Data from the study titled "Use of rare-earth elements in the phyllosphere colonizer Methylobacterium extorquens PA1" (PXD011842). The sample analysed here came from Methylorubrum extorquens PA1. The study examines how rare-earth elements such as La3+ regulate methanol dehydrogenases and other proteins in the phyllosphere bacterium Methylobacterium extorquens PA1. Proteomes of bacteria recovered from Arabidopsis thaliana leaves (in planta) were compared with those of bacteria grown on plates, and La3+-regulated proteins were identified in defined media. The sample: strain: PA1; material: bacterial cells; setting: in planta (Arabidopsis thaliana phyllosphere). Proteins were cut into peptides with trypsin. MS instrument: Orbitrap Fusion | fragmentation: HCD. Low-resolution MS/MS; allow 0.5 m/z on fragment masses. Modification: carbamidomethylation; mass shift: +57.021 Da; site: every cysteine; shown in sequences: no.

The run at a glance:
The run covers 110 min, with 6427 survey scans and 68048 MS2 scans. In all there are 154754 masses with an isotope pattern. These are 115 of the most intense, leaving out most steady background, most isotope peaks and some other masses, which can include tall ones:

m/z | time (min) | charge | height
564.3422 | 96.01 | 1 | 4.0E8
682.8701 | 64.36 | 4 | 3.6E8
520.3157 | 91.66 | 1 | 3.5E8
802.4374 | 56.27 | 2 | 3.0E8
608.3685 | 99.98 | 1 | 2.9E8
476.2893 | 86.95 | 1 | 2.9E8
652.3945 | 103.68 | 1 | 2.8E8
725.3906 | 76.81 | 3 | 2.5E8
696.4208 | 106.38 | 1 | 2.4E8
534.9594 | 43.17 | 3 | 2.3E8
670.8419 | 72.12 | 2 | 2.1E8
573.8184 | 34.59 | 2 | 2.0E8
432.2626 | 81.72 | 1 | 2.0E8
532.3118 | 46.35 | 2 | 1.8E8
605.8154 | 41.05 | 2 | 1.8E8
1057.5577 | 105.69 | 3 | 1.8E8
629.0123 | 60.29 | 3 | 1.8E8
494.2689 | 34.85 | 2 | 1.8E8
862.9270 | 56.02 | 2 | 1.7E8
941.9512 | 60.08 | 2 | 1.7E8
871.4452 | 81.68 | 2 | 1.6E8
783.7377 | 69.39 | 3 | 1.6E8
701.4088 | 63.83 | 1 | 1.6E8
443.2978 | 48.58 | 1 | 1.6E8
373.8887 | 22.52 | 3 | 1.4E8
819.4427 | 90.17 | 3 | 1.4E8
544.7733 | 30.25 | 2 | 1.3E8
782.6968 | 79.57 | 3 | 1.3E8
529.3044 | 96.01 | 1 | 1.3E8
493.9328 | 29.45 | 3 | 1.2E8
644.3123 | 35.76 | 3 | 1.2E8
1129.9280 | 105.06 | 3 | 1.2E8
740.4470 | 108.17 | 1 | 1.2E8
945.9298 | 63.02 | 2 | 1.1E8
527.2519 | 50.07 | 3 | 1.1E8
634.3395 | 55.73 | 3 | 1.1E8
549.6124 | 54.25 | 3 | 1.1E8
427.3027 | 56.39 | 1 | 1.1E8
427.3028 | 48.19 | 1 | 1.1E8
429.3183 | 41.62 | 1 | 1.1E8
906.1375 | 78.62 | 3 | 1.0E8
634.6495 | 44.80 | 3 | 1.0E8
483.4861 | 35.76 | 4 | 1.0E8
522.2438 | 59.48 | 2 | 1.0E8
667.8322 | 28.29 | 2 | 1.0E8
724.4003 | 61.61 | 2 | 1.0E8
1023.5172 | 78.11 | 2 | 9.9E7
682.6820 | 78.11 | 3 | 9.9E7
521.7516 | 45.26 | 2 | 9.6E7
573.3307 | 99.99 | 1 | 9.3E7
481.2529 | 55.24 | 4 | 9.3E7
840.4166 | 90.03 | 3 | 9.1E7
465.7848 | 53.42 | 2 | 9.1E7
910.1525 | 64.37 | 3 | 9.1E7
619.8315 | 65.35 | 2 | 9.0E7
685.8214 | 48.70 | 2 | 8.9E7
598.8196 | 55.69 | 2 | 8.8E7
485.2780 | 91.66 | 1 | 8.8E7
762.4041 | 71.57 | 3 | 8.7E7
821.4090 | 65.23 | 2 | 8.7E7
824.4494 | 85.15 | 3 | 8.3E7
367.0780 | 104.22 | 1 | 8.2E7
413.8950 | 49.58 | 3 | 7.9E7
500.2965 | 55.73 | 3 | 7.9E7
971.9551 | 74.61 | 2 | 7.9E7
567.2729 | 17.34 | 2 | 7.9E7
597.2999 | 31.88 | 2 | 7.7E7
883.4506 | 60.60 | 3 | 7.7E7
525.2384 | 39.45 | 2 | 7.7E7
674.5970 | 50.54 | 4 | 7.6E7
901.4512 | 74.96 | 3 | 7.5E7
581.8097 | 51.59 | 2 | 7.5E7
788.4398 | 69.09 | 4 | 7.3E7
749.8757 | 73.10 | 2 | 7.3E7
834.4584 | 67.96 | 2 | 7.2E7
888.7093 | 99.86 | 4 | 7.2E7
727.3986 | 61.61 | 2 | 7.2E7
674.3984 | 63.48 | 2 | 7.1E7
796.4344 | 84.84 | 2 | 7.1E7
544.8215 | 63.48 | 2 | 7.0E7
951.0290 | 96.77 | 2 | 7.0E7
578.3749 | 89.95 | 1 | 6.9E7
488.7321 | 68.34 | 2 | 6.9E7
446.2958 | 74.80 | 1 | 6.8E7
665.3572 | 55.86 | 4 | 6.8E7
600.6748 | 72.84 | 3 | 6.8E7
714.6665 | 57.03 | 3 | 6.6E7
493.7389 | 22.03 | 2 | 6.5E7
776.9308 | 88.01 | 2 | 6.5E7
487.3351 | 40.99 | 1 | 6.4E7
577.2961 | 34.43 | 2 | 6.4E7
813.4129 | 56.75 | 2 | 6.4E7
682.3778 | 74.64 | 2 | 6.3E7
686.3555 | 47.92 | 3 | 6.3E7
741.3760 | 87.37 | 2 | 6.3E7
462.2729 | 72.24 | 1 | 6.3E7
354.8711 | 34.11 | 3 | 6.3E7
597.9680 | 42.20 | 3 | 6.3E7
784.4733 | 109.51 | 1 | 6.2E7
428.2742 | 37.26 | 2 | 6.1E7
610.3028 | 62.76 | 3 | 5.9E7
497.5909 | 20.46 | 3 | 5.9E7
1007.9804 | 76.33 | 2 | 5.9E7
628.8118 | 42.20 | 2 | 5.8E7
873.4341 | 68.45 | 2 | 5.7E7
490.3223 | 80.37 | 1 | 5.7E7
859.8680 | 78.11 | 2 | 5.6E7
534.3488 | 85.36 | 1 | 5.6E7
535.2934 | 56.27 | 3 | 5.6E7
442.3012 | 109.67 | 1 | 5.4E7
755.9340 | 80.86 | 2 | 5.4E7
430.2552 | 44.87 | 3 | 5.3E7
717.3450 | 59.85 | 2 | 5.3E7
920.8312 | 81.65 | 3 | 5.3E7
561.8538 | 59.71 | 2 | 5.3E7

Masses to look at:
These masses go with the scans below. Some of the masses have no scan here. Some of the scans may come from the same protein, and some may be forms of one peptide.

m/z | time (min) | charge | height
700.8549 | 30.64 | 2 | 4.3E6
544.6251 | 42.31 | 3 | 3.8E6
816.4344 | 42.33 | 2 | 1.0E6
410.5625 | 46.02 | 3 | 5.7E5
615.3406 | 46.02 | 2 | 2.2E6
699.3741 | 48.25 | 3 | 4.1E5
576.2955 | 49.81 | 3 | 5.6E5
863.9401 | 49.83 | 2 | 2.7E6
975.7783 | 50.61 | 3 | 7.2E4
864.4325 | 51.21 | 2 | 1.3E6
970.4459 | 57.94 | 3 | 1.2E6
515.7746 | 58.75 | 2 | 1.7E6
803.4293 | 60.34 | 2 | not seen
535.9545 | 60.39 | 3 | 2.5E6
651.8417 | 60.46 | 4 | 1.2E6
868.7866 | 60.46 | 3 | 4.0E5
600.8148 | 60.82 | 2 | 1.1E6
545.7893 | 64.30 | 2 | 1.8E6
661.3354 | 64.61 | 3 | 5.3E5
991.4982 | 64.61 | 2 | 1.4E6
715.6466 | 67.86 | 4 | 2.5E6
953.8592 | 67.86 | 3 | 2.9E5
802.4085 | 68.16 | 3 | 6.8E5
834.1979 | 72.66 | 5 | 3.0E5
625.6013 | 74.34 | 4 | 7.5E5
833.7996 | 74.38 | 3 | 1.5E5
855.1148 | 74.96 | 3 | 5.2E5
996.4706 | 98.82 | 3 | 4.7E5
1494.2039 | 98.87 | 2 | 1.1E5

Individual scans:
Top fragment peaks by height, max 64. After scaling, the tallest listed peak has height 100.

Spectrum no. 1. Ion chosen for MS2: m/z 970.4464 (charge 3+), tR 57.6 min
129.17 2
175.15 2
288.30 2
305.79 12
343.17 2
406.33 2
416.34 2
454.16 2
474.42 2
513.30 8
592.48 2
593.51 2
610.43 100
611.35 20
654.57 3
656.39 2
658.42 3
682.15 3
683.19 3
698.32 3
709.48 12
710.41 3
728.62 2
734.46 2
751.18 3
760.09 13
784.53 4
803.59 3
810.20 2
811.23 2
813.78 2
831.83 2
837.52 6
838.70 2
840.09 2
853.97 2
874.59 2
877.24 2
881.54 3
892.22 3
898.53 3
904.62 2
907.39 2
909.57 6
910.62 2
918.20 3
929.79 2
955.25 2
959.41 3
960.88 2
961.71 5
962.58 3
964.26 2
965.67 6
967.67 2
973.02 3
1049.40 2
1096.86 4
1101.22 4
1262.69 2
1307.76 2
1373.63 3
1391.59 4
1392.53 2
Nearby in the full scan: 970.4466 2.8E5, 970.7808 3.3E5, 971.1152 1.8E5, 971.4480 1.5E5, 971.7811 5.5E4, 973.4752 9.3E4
Leading candidate: VKLDDSADDDDDSPGGPNMQQVPPQLR
Estimated confidence: 99%
Fragment matches: {"610.43": "y5", "611.35": "y5 M+1", "760.09": "y14^2", "709.48": "y6", "305.79": "y5^2", "513.30": "y4", "965.67": "y8", "909.57": "y17-18^2", "837.52": "y7", "1101.22": "b21^2", "1391.59": "b13", "654.57": "y11^2", "973.02": "b19^2", "658.42": "b6", "959.41": "b9", "803.59": "y15^2", "1373.63": "b13-18", "710.41": "y6 M+1", "898.53": "b18-18^2", "416.34": "y3", "907.39": "b18^2", "288.30": "y2", "175.15": "y1", "838.70": "y7 M+1", "1307.76": "y11", "1392.53": "b13 M+1"}

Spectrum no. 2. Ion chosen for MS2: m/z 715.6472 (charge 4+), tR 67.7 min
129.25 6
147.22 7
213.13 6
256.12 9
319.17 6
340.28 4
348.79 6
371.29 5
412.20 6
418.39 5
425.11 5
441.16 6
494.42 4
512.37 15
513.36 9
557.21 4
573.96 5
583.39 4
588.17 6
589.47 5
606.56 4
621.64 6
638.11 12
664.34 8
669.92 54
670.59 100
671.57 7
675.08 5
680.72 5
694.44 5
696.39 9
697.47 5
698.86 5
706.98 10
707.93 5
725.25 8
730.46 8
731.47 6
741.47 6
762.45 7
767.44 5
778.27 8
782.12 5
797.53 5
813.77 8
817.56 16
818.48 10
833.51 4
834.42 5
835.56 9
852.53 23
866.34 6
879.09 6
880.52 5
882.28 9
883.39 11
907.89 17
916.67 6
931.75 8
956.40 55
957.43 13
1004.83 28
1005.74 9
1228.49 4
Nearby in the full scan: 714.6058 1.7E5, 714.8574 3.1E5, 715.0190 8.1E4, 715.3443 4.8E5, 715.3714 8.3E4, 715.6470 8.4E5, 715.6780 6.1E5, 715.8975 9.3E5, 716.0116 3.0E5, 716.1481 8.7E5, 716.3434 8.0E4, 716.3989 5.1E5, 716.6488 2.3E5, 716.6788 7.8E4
Leading candidate: TPIEAPDQPPGSFANVVDKVKPGVVAVK
Estimated confidence: 90%
Fragment matches: {"956.40": "y19^2", "1004.83": "y20^2", "852.53": "b8", "907.89": "y18^2", "512.37": "b5", "638.11": "y19^3", "706.98": "y21-18^3", "835.56": "y16^2 or b8-17", "147.22": "y1", "879.09": "y17^2", "129.25": "y1-18", "797.53": "y8", "834.42": "b8-18", "494.42": "b5-18"}

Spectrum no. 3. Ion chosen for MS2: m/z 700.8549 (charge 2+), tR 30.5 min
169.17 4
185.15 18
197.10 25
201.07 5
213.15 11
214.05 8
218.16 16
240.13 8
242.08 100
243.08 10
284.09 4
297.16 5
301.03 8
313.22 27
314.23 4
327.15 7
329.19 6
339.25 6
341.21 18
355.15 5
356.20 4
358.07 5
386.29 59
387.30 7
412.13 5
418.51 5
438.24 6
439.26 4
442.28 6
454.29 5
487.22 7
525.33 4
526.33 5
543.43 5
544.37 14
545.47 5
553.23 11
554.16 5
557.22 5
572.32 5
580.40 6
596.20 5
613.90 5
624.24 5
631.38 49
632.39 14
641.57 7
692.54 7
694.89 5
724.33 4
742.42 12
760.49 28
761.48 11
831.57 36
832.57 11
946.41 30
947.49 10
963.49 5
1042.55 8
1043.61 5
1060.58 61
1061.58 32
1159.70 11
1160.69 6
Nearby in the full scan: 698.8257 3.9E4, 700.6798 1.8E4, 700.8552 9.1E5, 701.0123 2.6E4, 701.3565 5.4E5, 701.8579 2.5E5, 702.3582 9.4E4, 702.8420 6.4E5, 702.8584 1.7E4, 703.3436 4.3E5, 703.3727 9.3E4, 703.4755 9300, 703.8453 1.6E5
Leading candidate: GALVNDAESGTPAAK
Estimated confidence: 99%
Fragment matches: {"242.08": "b3", "1060.58": "y11", "386.29": "y4", "631.38": "y7", "831.57": "y9", "1061.58": "y11 M+1", "946.41": "y10", "760.49": "y8", "313.22": "a4", "341.21": "b4", "218.16": "y2", "632.39": "y7 M+1", "544.37": "y6", "742.42": "y8-18 or a8", "1159.70": "y12", "832.57": "y9 M+1", "761.48": "y8 M+1", "553.23": "b6-17", "947.49": "y10 M+1", "1042.55": "y11-18", "641.57": "b7", "487.22": "y5", "387.30": "y4 M+1", "1160.69": "y12 M+1", "580.40": "y12^2", "438.24": "b5-17", "545.47": "y6 M+1", "624.24": "b7-17", "526.33": "y6-18", "554.16": "b6-17 M+1"}

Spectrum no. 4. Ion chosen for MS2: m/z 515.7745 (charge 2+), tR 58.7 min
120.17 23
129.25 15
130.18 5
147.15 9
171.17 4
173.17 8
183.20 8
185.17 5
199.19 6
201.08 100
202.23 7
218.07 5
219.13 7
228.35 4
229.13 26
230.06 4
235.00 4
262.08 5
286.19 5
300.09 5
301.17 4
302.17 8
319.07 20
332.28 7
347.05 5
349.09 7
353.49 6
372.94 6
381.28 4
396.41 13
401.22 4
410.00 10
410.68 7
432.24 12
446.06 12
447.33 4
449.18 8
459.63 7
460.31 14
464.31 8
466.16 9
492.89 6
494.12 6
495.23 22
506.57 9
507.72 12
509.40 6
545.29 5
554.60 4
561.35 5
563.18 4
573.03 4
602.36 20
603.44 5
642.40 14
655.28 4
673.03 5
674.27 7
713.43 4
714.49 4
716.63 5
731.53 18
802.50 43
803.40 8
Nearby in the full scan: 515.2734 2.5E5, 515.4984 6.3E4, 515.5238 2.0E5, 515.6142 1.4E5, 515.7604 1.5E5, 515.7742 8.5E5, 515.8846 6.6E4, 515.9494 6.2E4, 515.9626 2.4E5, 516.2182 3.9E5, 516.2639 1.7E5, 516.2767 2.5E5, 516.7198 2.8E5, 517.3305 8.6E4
Leading candidate: DIAEGLGLDK
Estimated confidence: 98%
Fragment matches: {"201.08": "a2", "802.50": "y8", "229.13": "b2", "602.36": "y6", "731.53": "y7", "432.24": "y4", "147.15": "y1", "803.40": "y8 M+1", "603.44": "y6 M+1", "262.08": "y2", "545.29": "y5", "300.09": "b3", "713.43": "y7-18", "401.22": "a4"}

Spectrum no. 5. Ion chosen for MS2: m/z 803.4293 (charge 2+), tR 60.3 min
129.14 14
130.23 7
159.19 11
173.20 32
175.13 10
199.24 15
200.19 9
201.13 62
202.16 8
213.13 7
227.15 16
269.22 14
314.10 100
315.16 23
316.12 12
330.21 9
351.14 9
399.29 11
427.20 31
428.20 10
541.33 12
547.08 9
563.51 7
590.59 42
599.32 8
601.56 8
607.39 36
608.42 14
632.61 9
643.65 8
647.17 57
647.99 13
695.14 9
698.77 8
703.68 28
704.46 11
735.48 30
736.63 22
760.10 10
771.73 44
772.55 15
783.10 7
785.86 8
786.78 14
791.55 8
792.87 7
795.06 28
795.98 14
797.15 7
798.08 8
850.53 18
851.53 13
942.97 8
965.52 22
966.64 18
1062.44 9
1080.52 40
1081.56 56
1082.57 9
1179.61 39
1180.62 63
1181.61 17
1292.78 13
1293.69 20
Leading candidate: SLLIVDDDKPFSTR
Estimated confidence: 99%
Fragment matches: {"314.10": "b3", "201.13": "b2", "647.17": "y11^2", "590.59": "y10^2", "1080.52": "y9", "1179.61": "y10", "607.39": "y5", "173.20": "a2", "427.20": "b4", "735.48": "y6", "703.68": "y12^2", "965.52": "y8", "850.53": "y7", "608.42": "y5 M+1", "1292.78": "y11", "851.53": "y7 M+1", "399.29": "a4", "428.20": "b4 M+1", "760.10": "y13^2", "175.13": "y1"}

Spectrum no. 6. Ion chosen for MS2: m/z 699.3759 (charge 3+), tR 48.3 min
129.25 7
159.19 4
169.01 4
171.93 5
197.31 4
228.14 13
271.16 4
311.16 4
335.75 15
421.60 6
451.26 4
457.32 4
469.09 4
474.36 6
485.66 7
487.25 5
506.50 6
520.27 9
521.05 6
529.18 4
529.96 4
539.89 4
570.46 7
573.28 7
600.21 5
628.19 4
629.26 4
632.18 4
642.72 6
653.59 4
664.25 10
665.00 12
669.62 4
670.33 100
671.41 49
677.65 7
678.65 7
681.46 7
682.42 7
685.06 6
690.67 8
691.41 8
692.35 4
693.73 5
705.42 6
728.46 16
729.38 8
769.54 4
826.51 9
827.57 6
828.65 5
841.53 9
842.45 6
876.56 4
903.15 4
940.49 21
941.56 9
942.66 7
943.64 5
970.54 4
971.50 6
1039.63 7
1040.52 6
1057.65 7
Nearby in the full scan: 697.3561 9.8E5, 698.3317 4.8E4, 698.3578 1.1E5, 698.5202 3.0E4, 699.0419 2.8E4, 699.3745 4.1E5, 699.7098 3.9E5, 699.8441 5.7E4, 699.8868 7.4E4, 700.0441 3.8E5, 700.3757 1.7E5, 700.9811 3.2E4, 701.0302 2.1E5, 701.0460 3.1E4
Leading candidate: AGLKSGDVIESVNGVPVNNAR
Estimated confidence: 99%
Fragment matches: {"670.33": "y6", "671.41": "y6 M+1", "940.49": "y9", "728.46": "b8", "335.75": "y6^2", "228.14": "y2-18", "664.25": "b14^2", "520.27": "y10^2 or b11-18^2", "826.51": "y8", "841.53": "b9", "941.56": "y9 M+1", "729.38": "b8 M+1", "573.28": "y5", "1057.65": "b11", "129.25": "b2", "827.57": "y8 M+1", "685.06": "y13^2", "474.36": "y4", "970.54": "b10", "769.54": "y7"}

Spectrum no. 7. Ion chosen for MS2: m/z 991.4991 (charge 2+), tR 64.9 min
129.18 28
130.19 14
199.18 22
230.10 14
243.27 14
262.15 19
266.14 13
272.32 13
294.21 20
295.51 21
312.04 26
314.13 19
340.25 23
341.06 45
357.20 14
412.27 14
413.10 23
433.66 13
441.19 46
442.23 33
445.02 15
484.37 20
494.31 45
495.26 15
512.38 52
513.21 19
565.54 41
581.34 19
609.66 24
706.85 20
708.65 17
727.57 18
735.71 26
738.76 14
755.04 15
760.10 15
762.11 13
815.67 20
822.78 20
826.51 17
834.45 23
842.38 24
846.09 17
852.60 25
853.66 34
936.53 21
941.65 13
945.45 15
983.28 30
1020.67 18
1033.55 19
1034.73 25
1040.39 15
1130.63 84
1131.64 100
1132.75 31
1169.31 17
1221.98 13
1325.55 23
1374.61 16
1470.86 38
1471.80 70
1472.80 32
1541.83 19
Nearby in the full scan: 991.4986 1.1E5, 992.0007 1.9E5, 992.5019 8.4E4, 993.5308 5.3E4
Leading candidate: TPIEAPDQPPGSFANVVDK
Estimated confidence: 99%
Fragment matches: {"1130.63": "y11", "512.38": "b5", "441.19": "b4", "494.31": "b5-18", "1470.86": "y14", "129.18": "y1-18", "312.04": "b3", "852.60": "b8", "609.66": "b6", "834.45": "b8-18", "199.18": "b2", "936.53": "y9", "294.21": "b3-18", "484.37": "a5", "1033.55": "y10", "513.21": "b5 M+1", "1541.83": "y15", "262.15": "y2", "581.34": "a6", "495.26": "b5-18 M+1"}

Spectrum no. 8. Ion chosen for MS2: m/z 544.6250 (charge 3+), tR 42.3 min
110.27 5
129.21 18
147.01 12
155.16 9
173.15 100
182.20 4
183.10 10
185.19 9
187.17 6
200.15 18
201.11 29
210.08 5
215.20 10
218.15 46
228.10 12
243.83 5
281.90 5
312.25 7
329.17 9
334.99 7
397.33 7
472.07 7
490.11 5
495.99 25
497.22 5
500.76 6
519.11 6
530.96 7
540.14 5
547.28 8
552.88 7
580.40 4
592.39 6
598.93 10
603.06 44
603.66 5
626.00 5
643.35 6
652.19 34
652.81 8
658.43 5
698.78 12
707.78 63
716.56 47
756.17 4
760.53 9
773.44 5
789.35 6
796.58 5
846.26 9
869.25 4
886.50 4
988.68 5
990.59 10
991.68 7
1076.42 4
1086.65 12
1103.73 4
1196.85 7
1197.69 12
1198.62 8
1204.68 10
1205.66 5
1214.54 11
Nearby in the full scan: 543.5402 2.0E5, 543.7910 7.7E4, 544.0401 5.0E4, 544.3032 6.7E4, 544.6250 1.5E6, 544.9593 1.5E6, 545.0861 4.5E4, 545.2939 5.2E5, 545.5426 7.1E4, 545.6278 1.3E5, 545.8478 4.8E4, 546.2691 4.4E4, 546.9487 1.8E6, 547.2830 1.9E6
Leading candidate: TVQVTLDDGRTLDAK
Estimated confidence: 99%
Fragment matches: {"173.15": "a2", "707.78": "b13^2", "716.56": "y13^2", "218.15": "y2", "603.06": "y11^2", "652.19": "y12^2", "201.11": "b2", "495.99": "y9^2", "129.21": "y1-18", "200.15": "y2-18", "698.78": "b13-18^2", "147.01": "y1", "183.10": "b2-18", "990.59": "y9", "1204.68": "y11", "760.53": "y7", "329.17": "b3", "547.28": "y5", "312.25": "b3-17", "991.68": "y9 M+1", "1205.66": "y11 M+1", "1103.73": "y10"}

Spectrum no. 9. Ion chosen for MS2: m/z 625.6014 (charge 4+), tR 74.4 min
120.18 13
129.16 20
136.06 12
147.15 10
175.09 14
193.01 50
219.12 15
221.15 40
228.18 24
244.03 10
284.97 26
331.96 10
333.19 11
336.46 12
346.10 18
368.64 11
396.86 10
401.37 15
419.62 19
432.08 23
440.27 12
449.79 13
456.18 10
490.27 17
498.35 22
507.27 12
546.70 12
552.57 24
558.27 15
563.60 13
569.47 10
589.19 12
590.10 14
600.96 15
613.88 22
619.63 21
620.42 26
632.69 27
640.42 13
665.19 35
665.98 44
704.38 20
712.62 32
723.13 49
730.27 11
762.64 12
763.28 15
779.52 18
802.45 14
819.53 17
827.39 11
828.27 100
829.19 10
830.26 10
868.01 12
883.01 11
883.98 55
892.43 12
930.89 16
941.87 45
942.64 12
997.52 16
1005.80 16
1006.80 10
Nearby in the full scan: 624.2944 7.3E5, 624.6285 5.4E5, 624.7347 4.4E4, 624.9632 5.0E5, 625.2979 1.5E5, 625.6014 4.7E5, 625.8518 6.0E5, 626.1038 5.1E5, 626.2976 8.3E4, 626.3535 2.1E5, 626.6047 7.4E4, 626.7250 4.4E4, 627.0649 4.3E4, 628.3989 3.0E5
Leading candidate: GYLGVQVQPVTKDIAEGLGLDKAK
Estimated confidence: 99%
Fragment matches: {"828.27": "y16^2", "193.01": "a2", "723.13": "y21^3", "941.87": "y18^2", "221.15": "b2", "552.57": "y16^3", "129.16": "y1-18", "779.52": "y15^2", "346.10": "y3", "490.27": "b5", "1005.80": "y19^2", "401.37": "y8^2", "136.06": "immonium Y", "730.27": "y14^2", "147.15": "y1"}

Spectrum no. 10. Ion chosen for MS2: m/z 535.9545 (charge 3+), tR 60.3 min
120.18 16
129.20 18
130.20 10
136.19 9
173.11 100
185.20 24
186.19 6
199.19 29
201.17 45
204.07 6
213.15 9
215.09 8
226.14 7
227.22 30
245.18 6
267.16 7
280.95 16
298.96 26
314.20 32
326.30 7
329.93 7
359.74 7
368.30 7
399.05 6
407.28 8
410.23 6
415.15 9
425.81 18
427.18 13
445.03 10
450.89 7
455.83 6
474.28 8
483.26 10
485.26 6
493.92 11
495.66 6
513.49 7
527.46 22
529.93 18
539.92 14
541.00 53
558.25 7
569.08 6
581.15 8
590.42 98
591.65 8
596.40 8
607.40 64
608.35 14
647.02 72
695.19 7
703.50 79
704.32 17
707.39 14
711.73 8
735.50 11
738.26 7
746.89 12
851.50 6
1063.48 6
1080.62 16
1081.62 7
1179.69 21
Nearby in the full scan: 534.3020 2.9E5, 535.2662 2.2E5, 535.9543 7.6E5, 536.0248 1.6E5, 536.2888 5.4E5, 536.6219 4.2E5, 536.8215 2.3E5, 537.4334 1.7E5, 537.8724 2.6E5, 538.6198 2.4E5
Same neutral mass as scan 5, in a different charge state and at about the same time. Recurring here: that scan's b3, y5, y6, y9, y10, y10^2, y11^2 and y12^2.
Leading candidate: SLLIVDDDKPFSTR
Estimated confidence: 99%
Fragment matches: {"173.11": "a2", "590.42": "y10^2", "703.50": "y12^2", "647.02": "y11^2", "607.40": "y5", "541.00": "y9^2", "201.17": "b2", "314.20": "b3", "1179.69": "y10", "425.81": "y7^2", "1080.62": "y9", "120.18": "immonium F", "608.35": "y5 M+1", "707.39": "b13-18^2", "539.92": "b10-18^2", "427.18": "b4 or b8-18^2", "735.50": "y6", "483.26": "y8^2", "474.28": "y8-18^2", "1081.62": "y9 M+1", "368.30": "y6^2", "1063.48": "y9-17"}

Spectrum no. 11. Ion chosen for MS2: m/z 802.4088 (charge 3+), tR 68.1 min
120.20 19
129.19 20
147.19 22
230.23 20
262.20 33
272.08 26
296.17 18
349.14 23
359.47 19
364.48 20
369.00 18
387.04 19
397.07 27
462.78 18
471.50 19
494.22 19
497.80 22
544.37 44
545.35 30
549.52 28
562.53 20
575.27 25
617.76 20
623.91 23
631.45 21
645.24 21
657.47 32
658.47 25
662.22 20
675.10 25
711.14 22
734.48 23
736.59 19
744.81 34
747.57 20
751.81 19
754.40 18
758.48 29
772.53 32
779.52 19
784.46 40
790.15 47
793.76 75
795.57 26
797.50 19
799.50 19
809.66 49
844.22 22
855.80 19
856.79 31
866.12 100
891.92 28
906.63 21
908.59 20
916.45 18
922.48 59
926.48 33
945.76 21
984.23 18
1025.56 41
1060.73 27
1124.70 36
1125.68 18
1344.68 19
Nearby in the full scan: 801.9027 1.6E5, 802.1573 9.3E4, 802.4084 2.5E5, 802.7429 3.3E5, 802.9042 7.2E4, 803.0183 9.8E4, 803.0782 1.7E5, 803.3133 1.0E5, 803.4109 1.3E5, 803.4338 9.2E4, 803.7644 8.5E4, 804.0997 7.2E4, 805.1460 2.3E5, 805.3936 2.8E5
Leading candidate: GGVGSGFIISADGYVVTNNHVVDK
Estimated confidence: 90%
Fragment matches: {"866.12": "y16^2", "922.48": "y17^2", "809.66": "y15^2", "1025.56": "y9", "1124.70": "y10", "262.20": "y2", "926.48": "y8", "147.19": "y1", "129.19": "y1-18", "1344.68": "y12", "120.20": "immonium F", "1125.68": "y10 M+1"}

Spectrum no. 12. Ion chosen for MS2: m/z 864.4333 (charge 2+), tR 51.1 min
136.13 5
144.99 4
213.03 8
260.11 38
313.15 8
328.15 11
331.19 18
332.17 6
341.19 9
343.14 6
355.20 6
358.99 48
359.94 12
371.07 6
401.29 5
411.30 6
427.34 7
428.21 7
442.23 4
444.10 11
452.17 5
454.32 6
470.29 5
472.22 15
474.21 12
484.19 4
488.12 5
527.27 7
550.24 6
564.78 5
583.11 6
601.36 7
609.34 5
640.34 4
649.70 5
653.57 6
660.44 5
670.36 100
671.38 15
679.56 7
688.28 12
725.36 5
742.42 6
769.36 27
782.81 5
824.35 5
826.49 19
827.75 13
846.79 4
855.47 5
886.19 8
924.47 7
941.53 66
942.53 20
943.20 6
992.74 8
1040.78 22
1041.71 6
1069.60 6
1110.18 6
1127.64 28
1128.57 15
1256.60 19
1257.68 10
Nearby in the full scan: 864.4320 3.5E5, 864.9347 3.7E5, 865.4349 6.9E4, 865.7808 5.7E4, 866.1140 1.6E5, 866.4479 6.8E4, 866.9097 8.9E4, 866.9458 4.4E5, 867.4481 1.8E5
Relative to scan 6, this peptide measures about 368.25 Da lighter. Recurring here: scan 6's y4, y6 and y8.
Leading candidate: SGDVIESVN(+0.98)GVPVNNAR
Estimated confidence: 95%
Fragment matches: {"670.36": "y6", "941.53": "y9", "358.99": "b4", "260.11": "b3", "1127.64": "y11", "769.36": "y7 or b8-18", "942.53": "y9 M+1", "1256.60": "y12", "826.49": "y8", "331.19": "a4", "1128.57": "y11 M+1", "472.22": "b5", "671.38": "y6 M+1", "359.94": "b4 M+1", "474.21": "y4", "688.28": "b7", "444.10": "a5", "1257.68": "y12 M+1", "341.19": "b4-18", "601.36": "b6", "924.47": "y9-17", "343.14": "y3-17", "454.32": "b5-18", "583.11": "b6-18", "855.47": "prec-18^2", "660.44": "a7", "144.99": "b2"}

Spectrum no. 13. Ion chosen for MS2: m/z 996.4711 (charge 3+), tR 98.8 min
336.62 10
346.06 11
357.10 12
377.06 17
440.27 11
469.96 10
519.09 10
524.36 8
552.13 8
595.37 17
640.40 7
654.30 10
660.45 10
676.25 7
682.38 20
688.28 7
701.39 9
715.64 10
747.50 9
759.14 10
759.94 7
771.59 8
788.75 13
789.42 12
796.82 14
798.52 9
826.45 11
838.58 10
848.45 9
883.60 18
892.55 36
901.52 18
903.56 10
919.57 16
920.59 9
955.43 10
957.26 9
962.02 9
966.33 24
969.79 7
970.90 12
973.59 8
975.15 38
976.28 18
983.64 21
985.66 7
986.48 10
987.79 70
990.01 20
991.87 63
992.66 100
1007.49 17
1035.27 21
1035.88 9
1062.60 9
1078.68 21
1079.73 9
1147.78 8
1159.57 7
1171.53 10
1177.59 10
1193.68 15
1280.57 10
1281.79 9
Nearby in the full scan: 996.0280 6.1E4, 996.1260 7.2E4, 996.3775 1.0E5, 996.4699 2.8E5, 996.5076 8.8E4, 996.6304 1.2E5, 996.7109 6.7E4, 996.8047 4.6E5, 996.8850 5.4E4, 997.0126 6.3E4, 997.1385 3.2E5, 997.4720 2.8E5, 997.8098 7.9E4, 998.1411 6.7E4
Leading candidate: MLTQSGTTVPGSDTAFLSDADPLSAFSDR
Estimated confidence: 90%
Fragment matches: {"892.55": "y8", "1035.27": "y20^2", "1078.68": "y10", "682.38": "y6", "901.52": "b9-18", "1007.49": "y9", "595.37": "y5", "919.57": "b9", "1193.68": "y11", "986.48": "y19^2", "1280.57": "y12", "715.64": "b15-18^2", "955.43": "b19^2", "701.39": "b7-18", "920.59": "b9 M+1", "1079.73": "y10 M+1", "524.36": "y4"}

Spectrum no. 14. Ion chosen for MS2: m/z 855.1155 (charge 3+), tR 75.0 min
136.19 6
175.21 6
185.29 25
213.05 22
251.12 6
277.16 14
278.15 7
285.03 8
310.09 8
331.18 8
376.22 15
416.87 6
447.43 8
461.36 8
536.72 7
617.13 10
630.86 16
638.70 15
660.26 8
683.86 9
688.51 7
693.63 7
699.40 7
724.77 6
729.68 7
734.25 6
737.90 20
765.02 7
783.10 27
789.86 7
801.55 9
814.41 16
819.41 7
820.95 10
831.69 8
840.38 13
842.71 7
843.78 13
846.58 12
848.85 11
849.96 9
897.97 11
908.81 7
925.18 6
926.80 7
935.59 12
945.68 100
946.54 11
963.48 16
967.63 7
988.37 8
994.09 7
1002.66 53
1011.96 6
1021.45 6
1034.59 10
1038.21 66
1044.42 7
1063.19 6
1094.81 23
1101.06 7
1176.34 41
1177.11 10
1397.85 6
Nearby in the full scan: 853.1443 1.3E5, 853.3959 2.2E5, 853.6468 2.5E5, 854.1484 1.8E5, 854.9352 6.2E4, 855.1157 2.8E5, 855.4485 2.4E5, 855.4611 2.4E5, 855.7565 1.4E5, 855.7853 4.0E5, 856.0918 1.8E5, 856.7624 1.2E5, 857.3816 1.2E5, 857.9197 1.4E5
Leading candidate: IVYLANPNNPTGTYLPFEEVRR
Estimated confidence: 99%
Fragment matches: {"945.68": "y16^2", "1038.21": "y18^2", "1002.66": "y17^2", "1176.34": "y20^2", "783.10": "y13^2", "185.29": "a2", "1094.81": "y19^2", "213.05": "b2", "630.86": "y16^3", "376.22": "b3", "840.38": "y14^2", "683.86": "y11^2", "331.18": "y2", "461.36": "a4", "688.51": "y5", "175.21": "y1", "136.19": "immonium Y", "734.25": "y12^2"}

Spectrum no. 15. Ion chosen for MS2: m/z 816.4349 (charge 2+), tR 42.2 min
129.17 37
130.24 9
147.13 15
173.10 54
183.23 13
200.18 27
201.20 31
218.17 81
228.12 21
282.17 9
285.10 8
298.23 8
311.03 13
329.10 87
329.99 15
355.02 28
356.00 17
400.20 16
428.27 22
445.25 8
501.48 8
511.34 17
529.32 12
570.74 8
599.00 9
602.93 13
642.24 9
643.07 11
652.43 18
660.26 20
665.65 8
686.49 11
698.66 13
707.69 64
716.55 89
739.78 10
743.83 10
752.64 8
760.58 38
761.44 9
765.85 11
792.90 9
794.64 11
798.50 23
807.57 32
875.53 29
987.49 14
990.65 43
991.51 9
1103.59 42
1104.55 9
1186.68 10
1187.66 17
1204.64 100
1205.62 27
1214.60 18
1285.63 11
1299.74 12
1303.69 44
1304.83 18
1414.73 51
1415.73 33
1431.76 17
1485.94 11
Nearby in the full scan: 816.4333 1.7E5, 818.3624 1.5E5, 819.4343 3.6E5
The same neutral mass as scan 8, in a different charge state and at about the same time. Recurring here: scan 8's y2, y7, y9, y10, y11, y11^2, y12^2 and y13^2.
Leading candidate: TVQVTLDDGRTLDAK
Estimated confidence: 99%
Fragment matches: {"1204.64": "y11", "716.55": "y13^2", "329.10": "b3", "218.17": "y2", "173.10": "a2", "1414.73": "b13", "1303.69": "y12", "990.65": "y9", "1103.59": "y10", "760.58": "y7", "129.17": "y1-18", "1415.73": "b13 M+1", "807.57": "prec-18^2", "201.20": "b2", "875.53": "y8", "200.18": "y2-18", "1205.62": "y11 M+1", "428.27": "b4", "1304.83": "y12 M+1", "652.43": "y12^2", "1187.66": "y11-17", "511.34": "b5-18", "1431.76": "y13", "400.20": "a4", "147.13": "y1", "602.93": "y11^2", "183.23": "b2-18", "1299.74": "b12", "529.32": "b5", "686.49": "y6-17", "765.85": "y14^2", "1186.68": "b11", "761.44": "y7 M+1", "1104.55": "y10 M+1", "991.51": "y9 M+1"}

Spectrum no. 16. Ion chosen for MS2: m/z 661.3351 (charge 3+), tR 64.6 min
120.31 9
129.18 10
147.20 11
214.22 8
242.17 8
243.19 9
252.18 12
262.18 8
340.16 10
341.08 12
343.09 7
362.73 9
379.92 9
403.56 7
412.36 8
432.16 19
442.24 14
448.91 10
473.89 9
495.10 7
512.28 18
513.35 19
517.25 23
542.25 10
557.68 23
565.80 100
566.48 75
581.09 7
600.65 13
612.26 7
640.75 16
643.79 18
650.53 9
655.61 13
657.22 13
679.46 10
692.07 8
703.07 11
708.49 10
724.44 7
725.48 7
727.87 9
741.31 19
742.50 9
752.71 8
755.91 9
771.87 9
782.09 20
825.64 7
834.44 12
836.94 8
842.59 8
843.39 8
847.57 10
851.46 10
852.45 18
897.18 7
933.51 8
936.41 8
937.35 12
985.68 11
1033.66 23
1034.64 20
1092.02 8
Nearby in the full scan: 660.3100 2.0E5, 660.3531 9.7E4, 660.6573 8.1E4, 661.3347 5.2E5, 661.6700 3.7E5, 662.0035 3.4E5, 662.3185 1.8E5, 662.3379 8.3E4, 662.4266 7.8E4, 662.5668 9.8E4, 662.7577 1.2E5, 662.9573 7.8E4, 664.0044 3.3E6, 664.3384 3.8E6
The same neutral mass as scan 7, at another charge and at about the same time. Shared peaks include that scan's b5, b8, y2, y9 and y10.
Leading candidate: TPIEAPDQPPGSFANVVDK
Estimated confidence: 90%
Fragment matches: {"565.80": "y11^2", "517.25": "y10^2", "1033.66": "y10", "512.28": "b5", "852.45": "b8", "442.24": "y4-18", "655.61": "prec-18^3", "834.44": "b8-18", "147.20": "y1", "129.18": "y1-18", "120.31": "immonium F", "771.87": "y15^2", "262.18": "y2", "936.41": "y9", "724.44": "b7"}

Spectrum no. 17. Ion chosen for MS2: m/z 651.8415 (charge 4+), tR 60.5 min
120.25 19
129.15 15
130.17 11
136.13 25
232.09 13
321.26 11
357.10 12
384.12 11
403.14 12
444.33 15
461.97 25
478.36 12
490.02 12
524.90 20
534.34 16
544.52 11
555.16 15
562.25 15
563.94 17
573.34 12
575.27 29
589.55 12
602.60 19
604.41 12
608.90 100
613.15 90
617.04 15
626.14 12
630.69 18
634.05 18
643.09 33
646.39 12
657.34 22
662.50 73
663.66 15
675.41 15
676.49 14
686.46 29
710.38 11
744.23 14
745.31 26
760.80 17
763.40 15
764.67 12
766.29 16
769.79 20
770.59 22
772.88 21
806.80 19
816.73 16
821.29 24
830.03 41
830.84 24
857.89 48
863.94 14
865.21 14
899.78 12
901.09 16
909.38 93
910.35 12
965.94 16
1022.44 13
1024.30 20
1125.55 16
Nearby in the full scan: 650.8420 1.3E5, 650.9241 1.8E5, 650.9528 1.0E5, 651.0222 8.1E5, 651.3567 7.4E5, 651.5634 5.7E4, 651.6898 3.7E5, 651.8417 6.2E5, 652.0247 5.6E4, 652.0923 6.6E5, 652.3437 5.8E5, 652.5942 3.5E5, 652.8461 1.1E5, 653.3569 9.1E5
Compared with scan 11, this peptide measures about 199.13 Da heavier. Shifted by that mass, divided by the ion's charge: that scan's y8 to 1125.55 (y10 here), y15^2 to 909.38 (y17^2 here), y16^2 to 965.94 (y18^2 here).
Leading candidate: GGVGSGFIISADGYVVTNNHVVDKAK
Estimated confidence: 99%
Fragment matches: {"909.38": "y17^2", "613.15": "y11^2", "662.50": "y12^2", "830.03": "y15^2", "136.13": "immonium Y", "657.34": "b8-18", "120.25": "immonium F", "1125.55": "y10", "965.94": "y18^2", "675.41": "b8", "562.25": "b7", "129.15": "y1-18", "444.33": "y4-17"}

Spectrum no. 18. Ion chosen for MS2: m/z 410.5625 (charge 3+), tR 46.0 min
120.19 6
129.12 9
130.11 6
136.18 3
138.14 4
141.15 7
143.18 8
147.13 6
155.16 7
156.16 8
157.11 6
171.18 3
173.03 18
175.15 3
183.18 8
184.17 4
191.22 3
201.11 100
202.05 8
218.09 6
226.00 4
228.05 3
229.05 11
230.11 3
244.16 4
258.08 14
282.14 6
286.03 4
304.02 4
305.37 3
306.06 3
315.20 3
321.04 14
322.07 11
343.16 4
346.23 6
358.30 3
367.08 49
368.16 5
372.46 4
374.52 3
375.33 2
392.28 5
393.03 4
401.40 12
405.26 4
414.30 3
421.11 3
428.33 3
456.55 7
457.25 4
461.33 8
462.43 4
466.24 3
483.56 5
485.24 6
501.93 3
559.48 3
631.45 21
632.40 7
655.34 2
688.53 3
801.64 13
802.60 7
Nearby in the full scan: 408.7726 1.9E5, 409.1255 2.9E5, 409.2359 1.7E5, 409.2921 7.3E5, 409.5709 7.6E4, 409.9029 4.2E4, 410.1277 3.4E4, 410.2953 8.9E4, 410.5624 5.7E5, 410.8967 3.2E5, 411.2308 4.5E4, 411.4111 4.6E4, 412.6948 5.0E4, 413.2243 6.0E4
Relative to scan 4, this peptide measures about 199.13 Da heavier. The peaks in common include that scan's b2 and y1. Moved by the same mass: that scan's y2 to 461.33 (y4 here), y4 to 631.45 (y6 here), y6 to 801.64 (y8 here).
Leading candidate: DIAEGLGLDKAK
Estimated confidence: 99%
Fragment matches: {"201.11": "a2", "631.45": "y6", "801.64": "y8", "401.40": "y8^2", "229.05": "b2", "129.12": "y1-18", "461.33": "y4", "632.40": "y6 M+1", "802.60": "y8 M+1", "147.13": "y1", "282.14": "b3-18", "346.23": "y3"}

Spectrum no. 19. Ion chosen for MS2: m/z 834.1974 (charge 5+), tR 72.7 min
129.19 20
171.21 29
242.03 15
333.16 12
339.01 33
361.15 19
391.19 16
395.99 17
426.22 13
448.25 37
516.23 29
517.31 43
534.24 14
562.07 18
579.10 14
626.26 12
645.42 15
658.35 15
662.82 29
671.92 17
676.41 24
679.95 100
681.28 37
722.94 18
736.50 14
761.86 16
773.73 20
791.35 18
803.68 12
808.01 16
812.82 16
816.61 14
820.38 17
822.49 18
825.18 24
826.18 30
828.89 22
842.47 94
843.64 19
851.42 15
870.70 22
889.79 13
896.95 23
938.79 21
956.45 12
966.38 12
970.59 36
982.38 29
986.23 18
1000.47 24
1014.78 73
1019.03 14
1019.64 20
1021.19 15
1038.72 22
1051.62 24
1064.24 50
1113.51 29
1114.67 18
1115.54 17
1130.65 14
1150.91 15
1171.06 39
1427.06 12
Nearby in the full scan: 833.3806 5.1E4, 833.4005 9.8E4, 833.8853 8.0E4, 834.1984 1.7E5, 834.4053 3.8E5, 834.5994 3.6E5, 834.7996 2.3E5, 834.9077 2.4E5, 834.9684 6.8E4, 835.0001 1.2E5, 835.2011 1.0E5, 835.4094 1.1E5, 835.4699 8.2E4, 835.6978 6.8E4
Leading candidate: LGAFDYLAKPADADEIHGTLMAQPGERADPPENPMSADR
Estimated confidence: 90%
Fragment matches: {"448.25": "y4", "339.01": "y6^2", "1113.51": "y10", "662.82": "b19^3", "171.21": "b2", "676.41": "y6", "361.15": "y3", "1114.67": "y10 M+1", "395.99": "y7^2", "761.86": "y21^3 or b22-18^3", "242.03": "b3", "851.42": "b8", "1130.65": "b11-17", "579.10": "y5", "1019.03": "b29^3"}

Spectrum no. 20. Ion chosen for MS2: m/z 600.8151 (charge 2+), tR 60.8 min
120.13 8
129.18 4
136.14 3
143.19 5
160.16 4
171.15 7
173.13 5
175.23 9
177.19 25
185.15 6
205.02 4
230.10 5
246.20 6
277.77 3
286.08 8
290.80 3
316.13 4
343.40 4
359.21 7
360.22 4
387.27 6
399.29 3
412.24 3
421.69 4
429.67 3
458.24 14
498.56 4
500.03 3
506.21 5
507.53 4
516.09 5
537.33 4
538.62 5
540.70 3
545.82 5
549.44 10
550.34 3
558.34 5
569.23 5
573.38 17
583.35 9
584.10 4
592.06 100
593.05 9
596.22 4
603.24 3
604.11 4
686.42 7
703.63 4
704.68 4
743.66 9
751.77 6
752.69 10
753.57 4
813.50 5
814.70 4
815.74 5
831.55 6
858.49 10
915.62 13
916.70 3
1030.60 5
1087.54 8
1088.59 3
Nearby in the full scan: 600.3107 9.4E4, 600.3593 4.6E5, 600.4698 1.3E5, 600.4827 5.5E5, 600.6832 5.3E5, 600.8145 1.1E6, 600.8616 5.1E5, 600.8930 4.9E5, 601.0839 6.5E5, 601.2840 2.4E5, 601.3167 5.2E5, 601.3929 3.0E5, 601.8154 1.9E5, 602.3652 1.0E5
Leading candidate: LGDGN(+0.98)GLDVIAR
Estimated confidence: 98%
Fragment matches: {"592.06": "prec-18^2", "573.38": "y5", "458.24": "b5 or y4", "915.62": "y9", "858.49": "y8", "175.23": "y1", "743.66": "y7", "1087.54": "y11", "286.08": "b3", "359.21": "y3", "171.15": "b2", "686.42": "y6", "246.20": "y2", "1030.60": "y10", "143.19": "a2", "343.40": "b4", "916.70": "y9 M+1", "1088.59": "y11 M+1"}

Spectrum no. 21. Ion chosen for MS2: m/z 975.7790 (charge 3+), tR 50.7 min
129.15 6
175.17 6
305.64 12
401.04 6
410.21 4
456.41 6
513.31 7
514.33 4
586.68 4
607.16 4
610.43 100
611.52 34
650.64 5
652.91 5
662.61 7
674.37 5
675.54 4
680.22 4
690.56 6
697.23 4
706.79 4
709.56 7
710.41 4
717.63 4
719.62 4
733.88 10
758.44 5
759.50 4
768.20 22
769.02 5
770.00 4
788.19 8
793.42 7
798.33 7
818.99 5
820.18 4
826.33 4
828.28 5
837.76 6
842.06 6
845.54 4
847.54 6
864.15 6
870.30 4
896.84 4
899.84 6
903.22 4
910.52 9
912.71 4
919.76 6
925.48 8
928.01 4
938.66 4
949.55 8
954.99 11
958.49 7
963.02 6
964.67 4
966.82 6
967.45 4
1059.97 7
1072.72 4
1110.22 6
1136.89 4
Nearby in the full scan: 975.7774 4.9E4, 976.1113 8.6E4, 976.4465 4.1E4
Relative to scan 1, this peptide measures about 16.00 Da heavier. Recurring here: scan 1's y1, y4, y5, y5^2 and y6. Shifted by that mass, divided by the ion's charge: that scan's y14^2 to 768.20.
Leading candidate: VKLDDSADDDDDSPGGPNM(+15.99)QQVPPQLR
Estimated confidence: 90%
Fragment matches: {"610.43": "y5", "611.52": "y5 M+1", "768.20": "y14^2", "305.64": "y5^2", "709.56": "y6", "513.31": "y4", "175.17": "y1", "456.41": "b4", "710.41": "y6 M+1", "719.62": "y13^2"}

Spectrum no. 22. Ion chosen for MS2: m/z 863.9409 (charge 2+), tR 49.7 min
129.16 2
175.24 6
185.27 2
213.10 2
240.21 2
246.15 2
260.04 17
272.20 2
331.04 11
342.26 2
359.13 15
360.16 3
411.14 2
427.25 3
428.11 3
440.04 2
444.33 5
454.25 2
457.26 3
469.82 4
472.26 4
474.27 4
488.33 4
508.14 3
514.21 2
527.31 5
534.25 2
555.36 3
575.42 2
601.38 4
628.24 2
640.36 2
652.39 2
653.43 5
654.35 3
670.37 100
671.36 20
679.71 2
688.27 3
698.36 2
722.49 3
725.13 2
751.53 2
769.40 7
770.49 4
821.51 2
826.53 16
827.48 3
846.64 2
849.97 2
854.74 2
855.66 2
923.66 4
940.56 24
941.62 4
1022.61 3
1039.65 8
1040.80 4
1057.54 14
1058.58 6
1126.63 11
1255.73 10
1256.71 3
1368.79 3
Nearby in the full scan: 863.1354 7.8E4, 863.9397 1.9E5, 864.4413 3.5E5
Relative to scan 12, the neutral mass is about 0.98 Da lighter. Recurring here: that scan's b3, b4, b5, b6, b7, y4, y6 and y8.
Leading candidate: SGDVIESVNGVPVNNAR
Estimated confidence: 99%
Fragment matches: {"670.37": "y6", "940.56": "y9", "671.36": "y6 M+1", "260.04": "b3", "826.53": "y8", "359.13": "b4", "1057.54": "b11", "1126.63": "y11", "331.04": "a4", "1255.73": "y12", "1039.65": "y10", "175.24": "y1", "1058.58": "b11 M+1", "444.33": "a5", "653.43": "y6-17", "941.62": "y9 M+1", "472.26": "b5", "474.27": "y4", "1040.80": "y10 M+1", "601.38": "b6", "1368.79": "y13", "1022.61": "y10-17", "827.48": "y8 M+1", "688.27": "b7", "555.36": "y5-18", "1256.71": "y12 M+1", "457.26": "y4-17", "454.25": "b5-18", "246.15": "y2", "652.39": "y6-18", "751.53": "y7-18"}

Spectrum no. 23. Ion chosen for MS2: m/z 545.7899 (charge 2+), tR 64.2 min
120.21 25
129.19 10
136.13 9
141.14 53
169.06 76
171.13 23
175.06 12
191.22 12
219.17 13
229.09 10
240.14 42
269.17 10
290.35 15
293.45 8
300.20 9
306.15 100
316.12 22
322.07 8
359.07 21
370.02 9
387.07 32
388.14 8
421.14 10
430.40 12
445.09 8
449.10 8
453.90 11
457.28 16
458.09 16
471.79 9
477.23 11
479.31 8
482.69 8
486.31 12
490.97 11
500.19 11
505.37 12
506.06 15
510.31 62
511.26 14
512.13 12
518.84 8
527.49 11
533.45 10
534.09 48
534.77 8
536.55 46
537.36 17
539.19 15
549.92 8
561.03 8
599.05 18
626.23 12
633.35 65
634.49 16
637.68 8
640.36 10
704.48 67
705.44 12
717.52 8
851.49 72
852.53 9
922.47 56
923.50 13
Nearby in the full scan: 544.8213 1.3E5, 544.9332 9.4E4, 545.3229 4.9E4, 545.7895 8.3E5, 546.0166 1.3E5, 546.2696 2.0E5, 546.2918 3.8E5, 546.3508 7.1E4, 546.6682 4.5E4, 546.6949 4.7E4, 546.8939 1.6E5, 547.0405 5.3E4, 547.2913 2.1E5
Leading candidate: APAFAVIDMR
Estimated confidence: 99%
Fragment matches: {"306.15": "y2", "169.06": "b2", "851.49": "y7", "704.48": "y6", "633.35": "y5", "510.31": "y9^2", "922.47": "y8", "141.14": "a2", "534.09": "y4", "536.55": "prec-18^2", "240.14": "b3", "387.07": "b4", "120.21": "immonium F", "634.49": "y5 M+1", "539.19": "b6-18", "923.50": "y8 M+1", "705.44": "y6 M+1", "175.06": "y1", "421.14": "y3", "852.53": "y7 M+1", "388.14": "b4 M+1"}

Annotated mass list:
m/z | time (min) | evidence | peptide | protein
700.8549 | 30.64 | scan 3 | GALVNDAESGTPAAK | Probable periplasmic serine endoprotease DegP-like (A0AAX3WE33)
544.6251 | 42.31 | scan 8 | TVQVTLDDGRTLDAK | Probable periplasmic serine endoprotease DegP-like (A0AAX3WE33)
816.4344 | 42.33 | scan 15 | TVQVTLDDGRTLDAK | Probable periplasmic serine endoprotease DegP-like (A0AAX3WE33)
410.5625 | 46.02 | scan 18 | DIAEGLGLDKAK | Probable periplasmic serine endoprotease DegP-like (A0AAX3WE33)
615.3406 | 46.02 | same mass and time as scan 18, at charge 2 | DIAEGLGLDKAK | Probable periplasmic serine endoprotease DegP-like (A0AAX3WE33)
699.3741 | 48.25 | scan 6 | AGLKSGDVIESVNGVPVNNAR | Probable periplasmic serine endoprotease DegP-like (A0AAX3WE33)
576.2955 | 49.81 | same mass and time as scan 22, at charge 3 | SGDVIESVNGVPVNNAR | Probable periplasmic serine endoprotease DegP-like (A0AAX3WE33)
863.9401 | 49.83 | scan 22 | SGDVIESVNGVPVNNAR | Probable periplasmic serine endoprotease DegP-like (A0AAX3WE33)
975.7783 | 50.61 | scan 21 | VKLDDSADDDDDSPGGPNM(+15.99)QQVPPQLR | Probable periplasmic serine endoprotease DegP-like (A0AAX3WE33)
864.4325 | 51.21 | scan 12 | SGDVIESVN(+0.98)GVPVNNAR | Probable periplasmic serine endoprotease DegP-like (A0AAX3WE33)
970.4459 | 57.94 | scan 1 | VKLDDSADDDDDSPGGPNMQQVPPQLR | Probable periplasmic serine endoprotease DegP-like (A0AAX3WE33)
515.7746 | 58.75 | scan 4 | DIAEGLGLDK | Probable periplasmic serine endoprotease DegP-like (A0AAX3WE33)
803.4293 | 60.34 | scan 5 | SLLIVDDDKPFSTR | regR
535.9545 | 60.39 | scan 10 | SLLIVDDDKPFSTR | regR
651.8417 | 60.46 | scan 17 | GGVGSGFIISADGYVVTNNHVVDKAK | Probable periplasmic serine endoprotease DegP-like (A0AAX3WE33)
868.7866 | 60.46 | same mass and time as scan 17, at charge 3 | GGVGSGFIISADGYVVTNNHVVDKAK | Probable periplasmic serine endoprotease DegP-like (A0AAX3WE33)
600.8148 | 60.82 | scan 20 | LGDGN(+0.98)GLDVIAR | regR
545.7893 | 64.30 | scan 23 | APAFAVIDMR | regR
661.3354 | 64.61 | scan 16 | TPIEAPDQPPGSFANVVDK | Probable periplasmic serine endoprotease DegP-like (A0AAX3WE33)
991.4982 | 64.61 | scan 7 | TPIEAPDQPPGSFANVVDK | Probable periplasmic serine endoprotease DegP-like (A0AAX3WE33)
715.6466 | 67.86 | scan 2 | TPIEAPDQPPGSFANVVDKVKPGVVAVK | Probable periplasmic serine endoprotease DegP-like (A0AAX3WE33)
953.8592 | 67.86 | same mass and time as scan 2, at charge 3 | TPIEAPDQPPGSFANVVDKVKPGVVAVK | Probable periplasmic serine endoprotease DegP-like (A0AAX3WE33)
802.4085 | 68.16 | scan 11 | GGVGSGFIISADGYVVTNNHVVDK | Probable periplasmic serine endoprotease DegP-like (A0AAX3WE33)
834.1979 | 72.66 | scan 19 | LGAFDYLAKPADADEIHGTLMAQPGERADPPENPMSADR | regR
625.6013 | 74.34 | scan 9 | GYLGVQVQPVTKDIAEGLGLDKAK | Probable periplasmic serine endoprotease DegP-like (A0AAX3WE33)
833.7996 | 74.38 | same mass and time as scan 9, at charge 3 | GYLGVQVQPVTKDIAEGLGLDKAK | Probable periplasmic serine endoprotease DegP-like (A0AAX3WE33)
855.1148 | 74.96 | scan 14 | IVYLANPNNPTGTYLPFEEVRR | hisC
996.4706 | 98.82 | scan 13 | MLTQSGTTVPGSDTAFLSDADPLSAFSDR | regR
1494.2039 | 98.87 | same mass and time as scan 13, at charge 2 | MLTQSGTTVPGSDTAFLSDADPLSAFSDR | regR

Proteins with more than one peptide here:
- Scans 1, 2, 3, 4, 6, 7, 8, 9, 11, 12, 15, 16, 17, 18, 21 and 22: 12 peptides of Probable periplasmic serine endoprotease DegP-like (KEC54_21615, A0AAX3WE33, Methylorubrum extorquens). These scans cover residues 43-97, 117-157 and 292-351 of its 496 residues.
- Scans 5, 10, 13, 19, 20 and 23: 5 peptides of Two-component system response regulator (regR, A0A1S1NXV5, Methylorubrum extorquens). These scans cover residues 1-43, 72-93 and 121-159 of its 200 residues.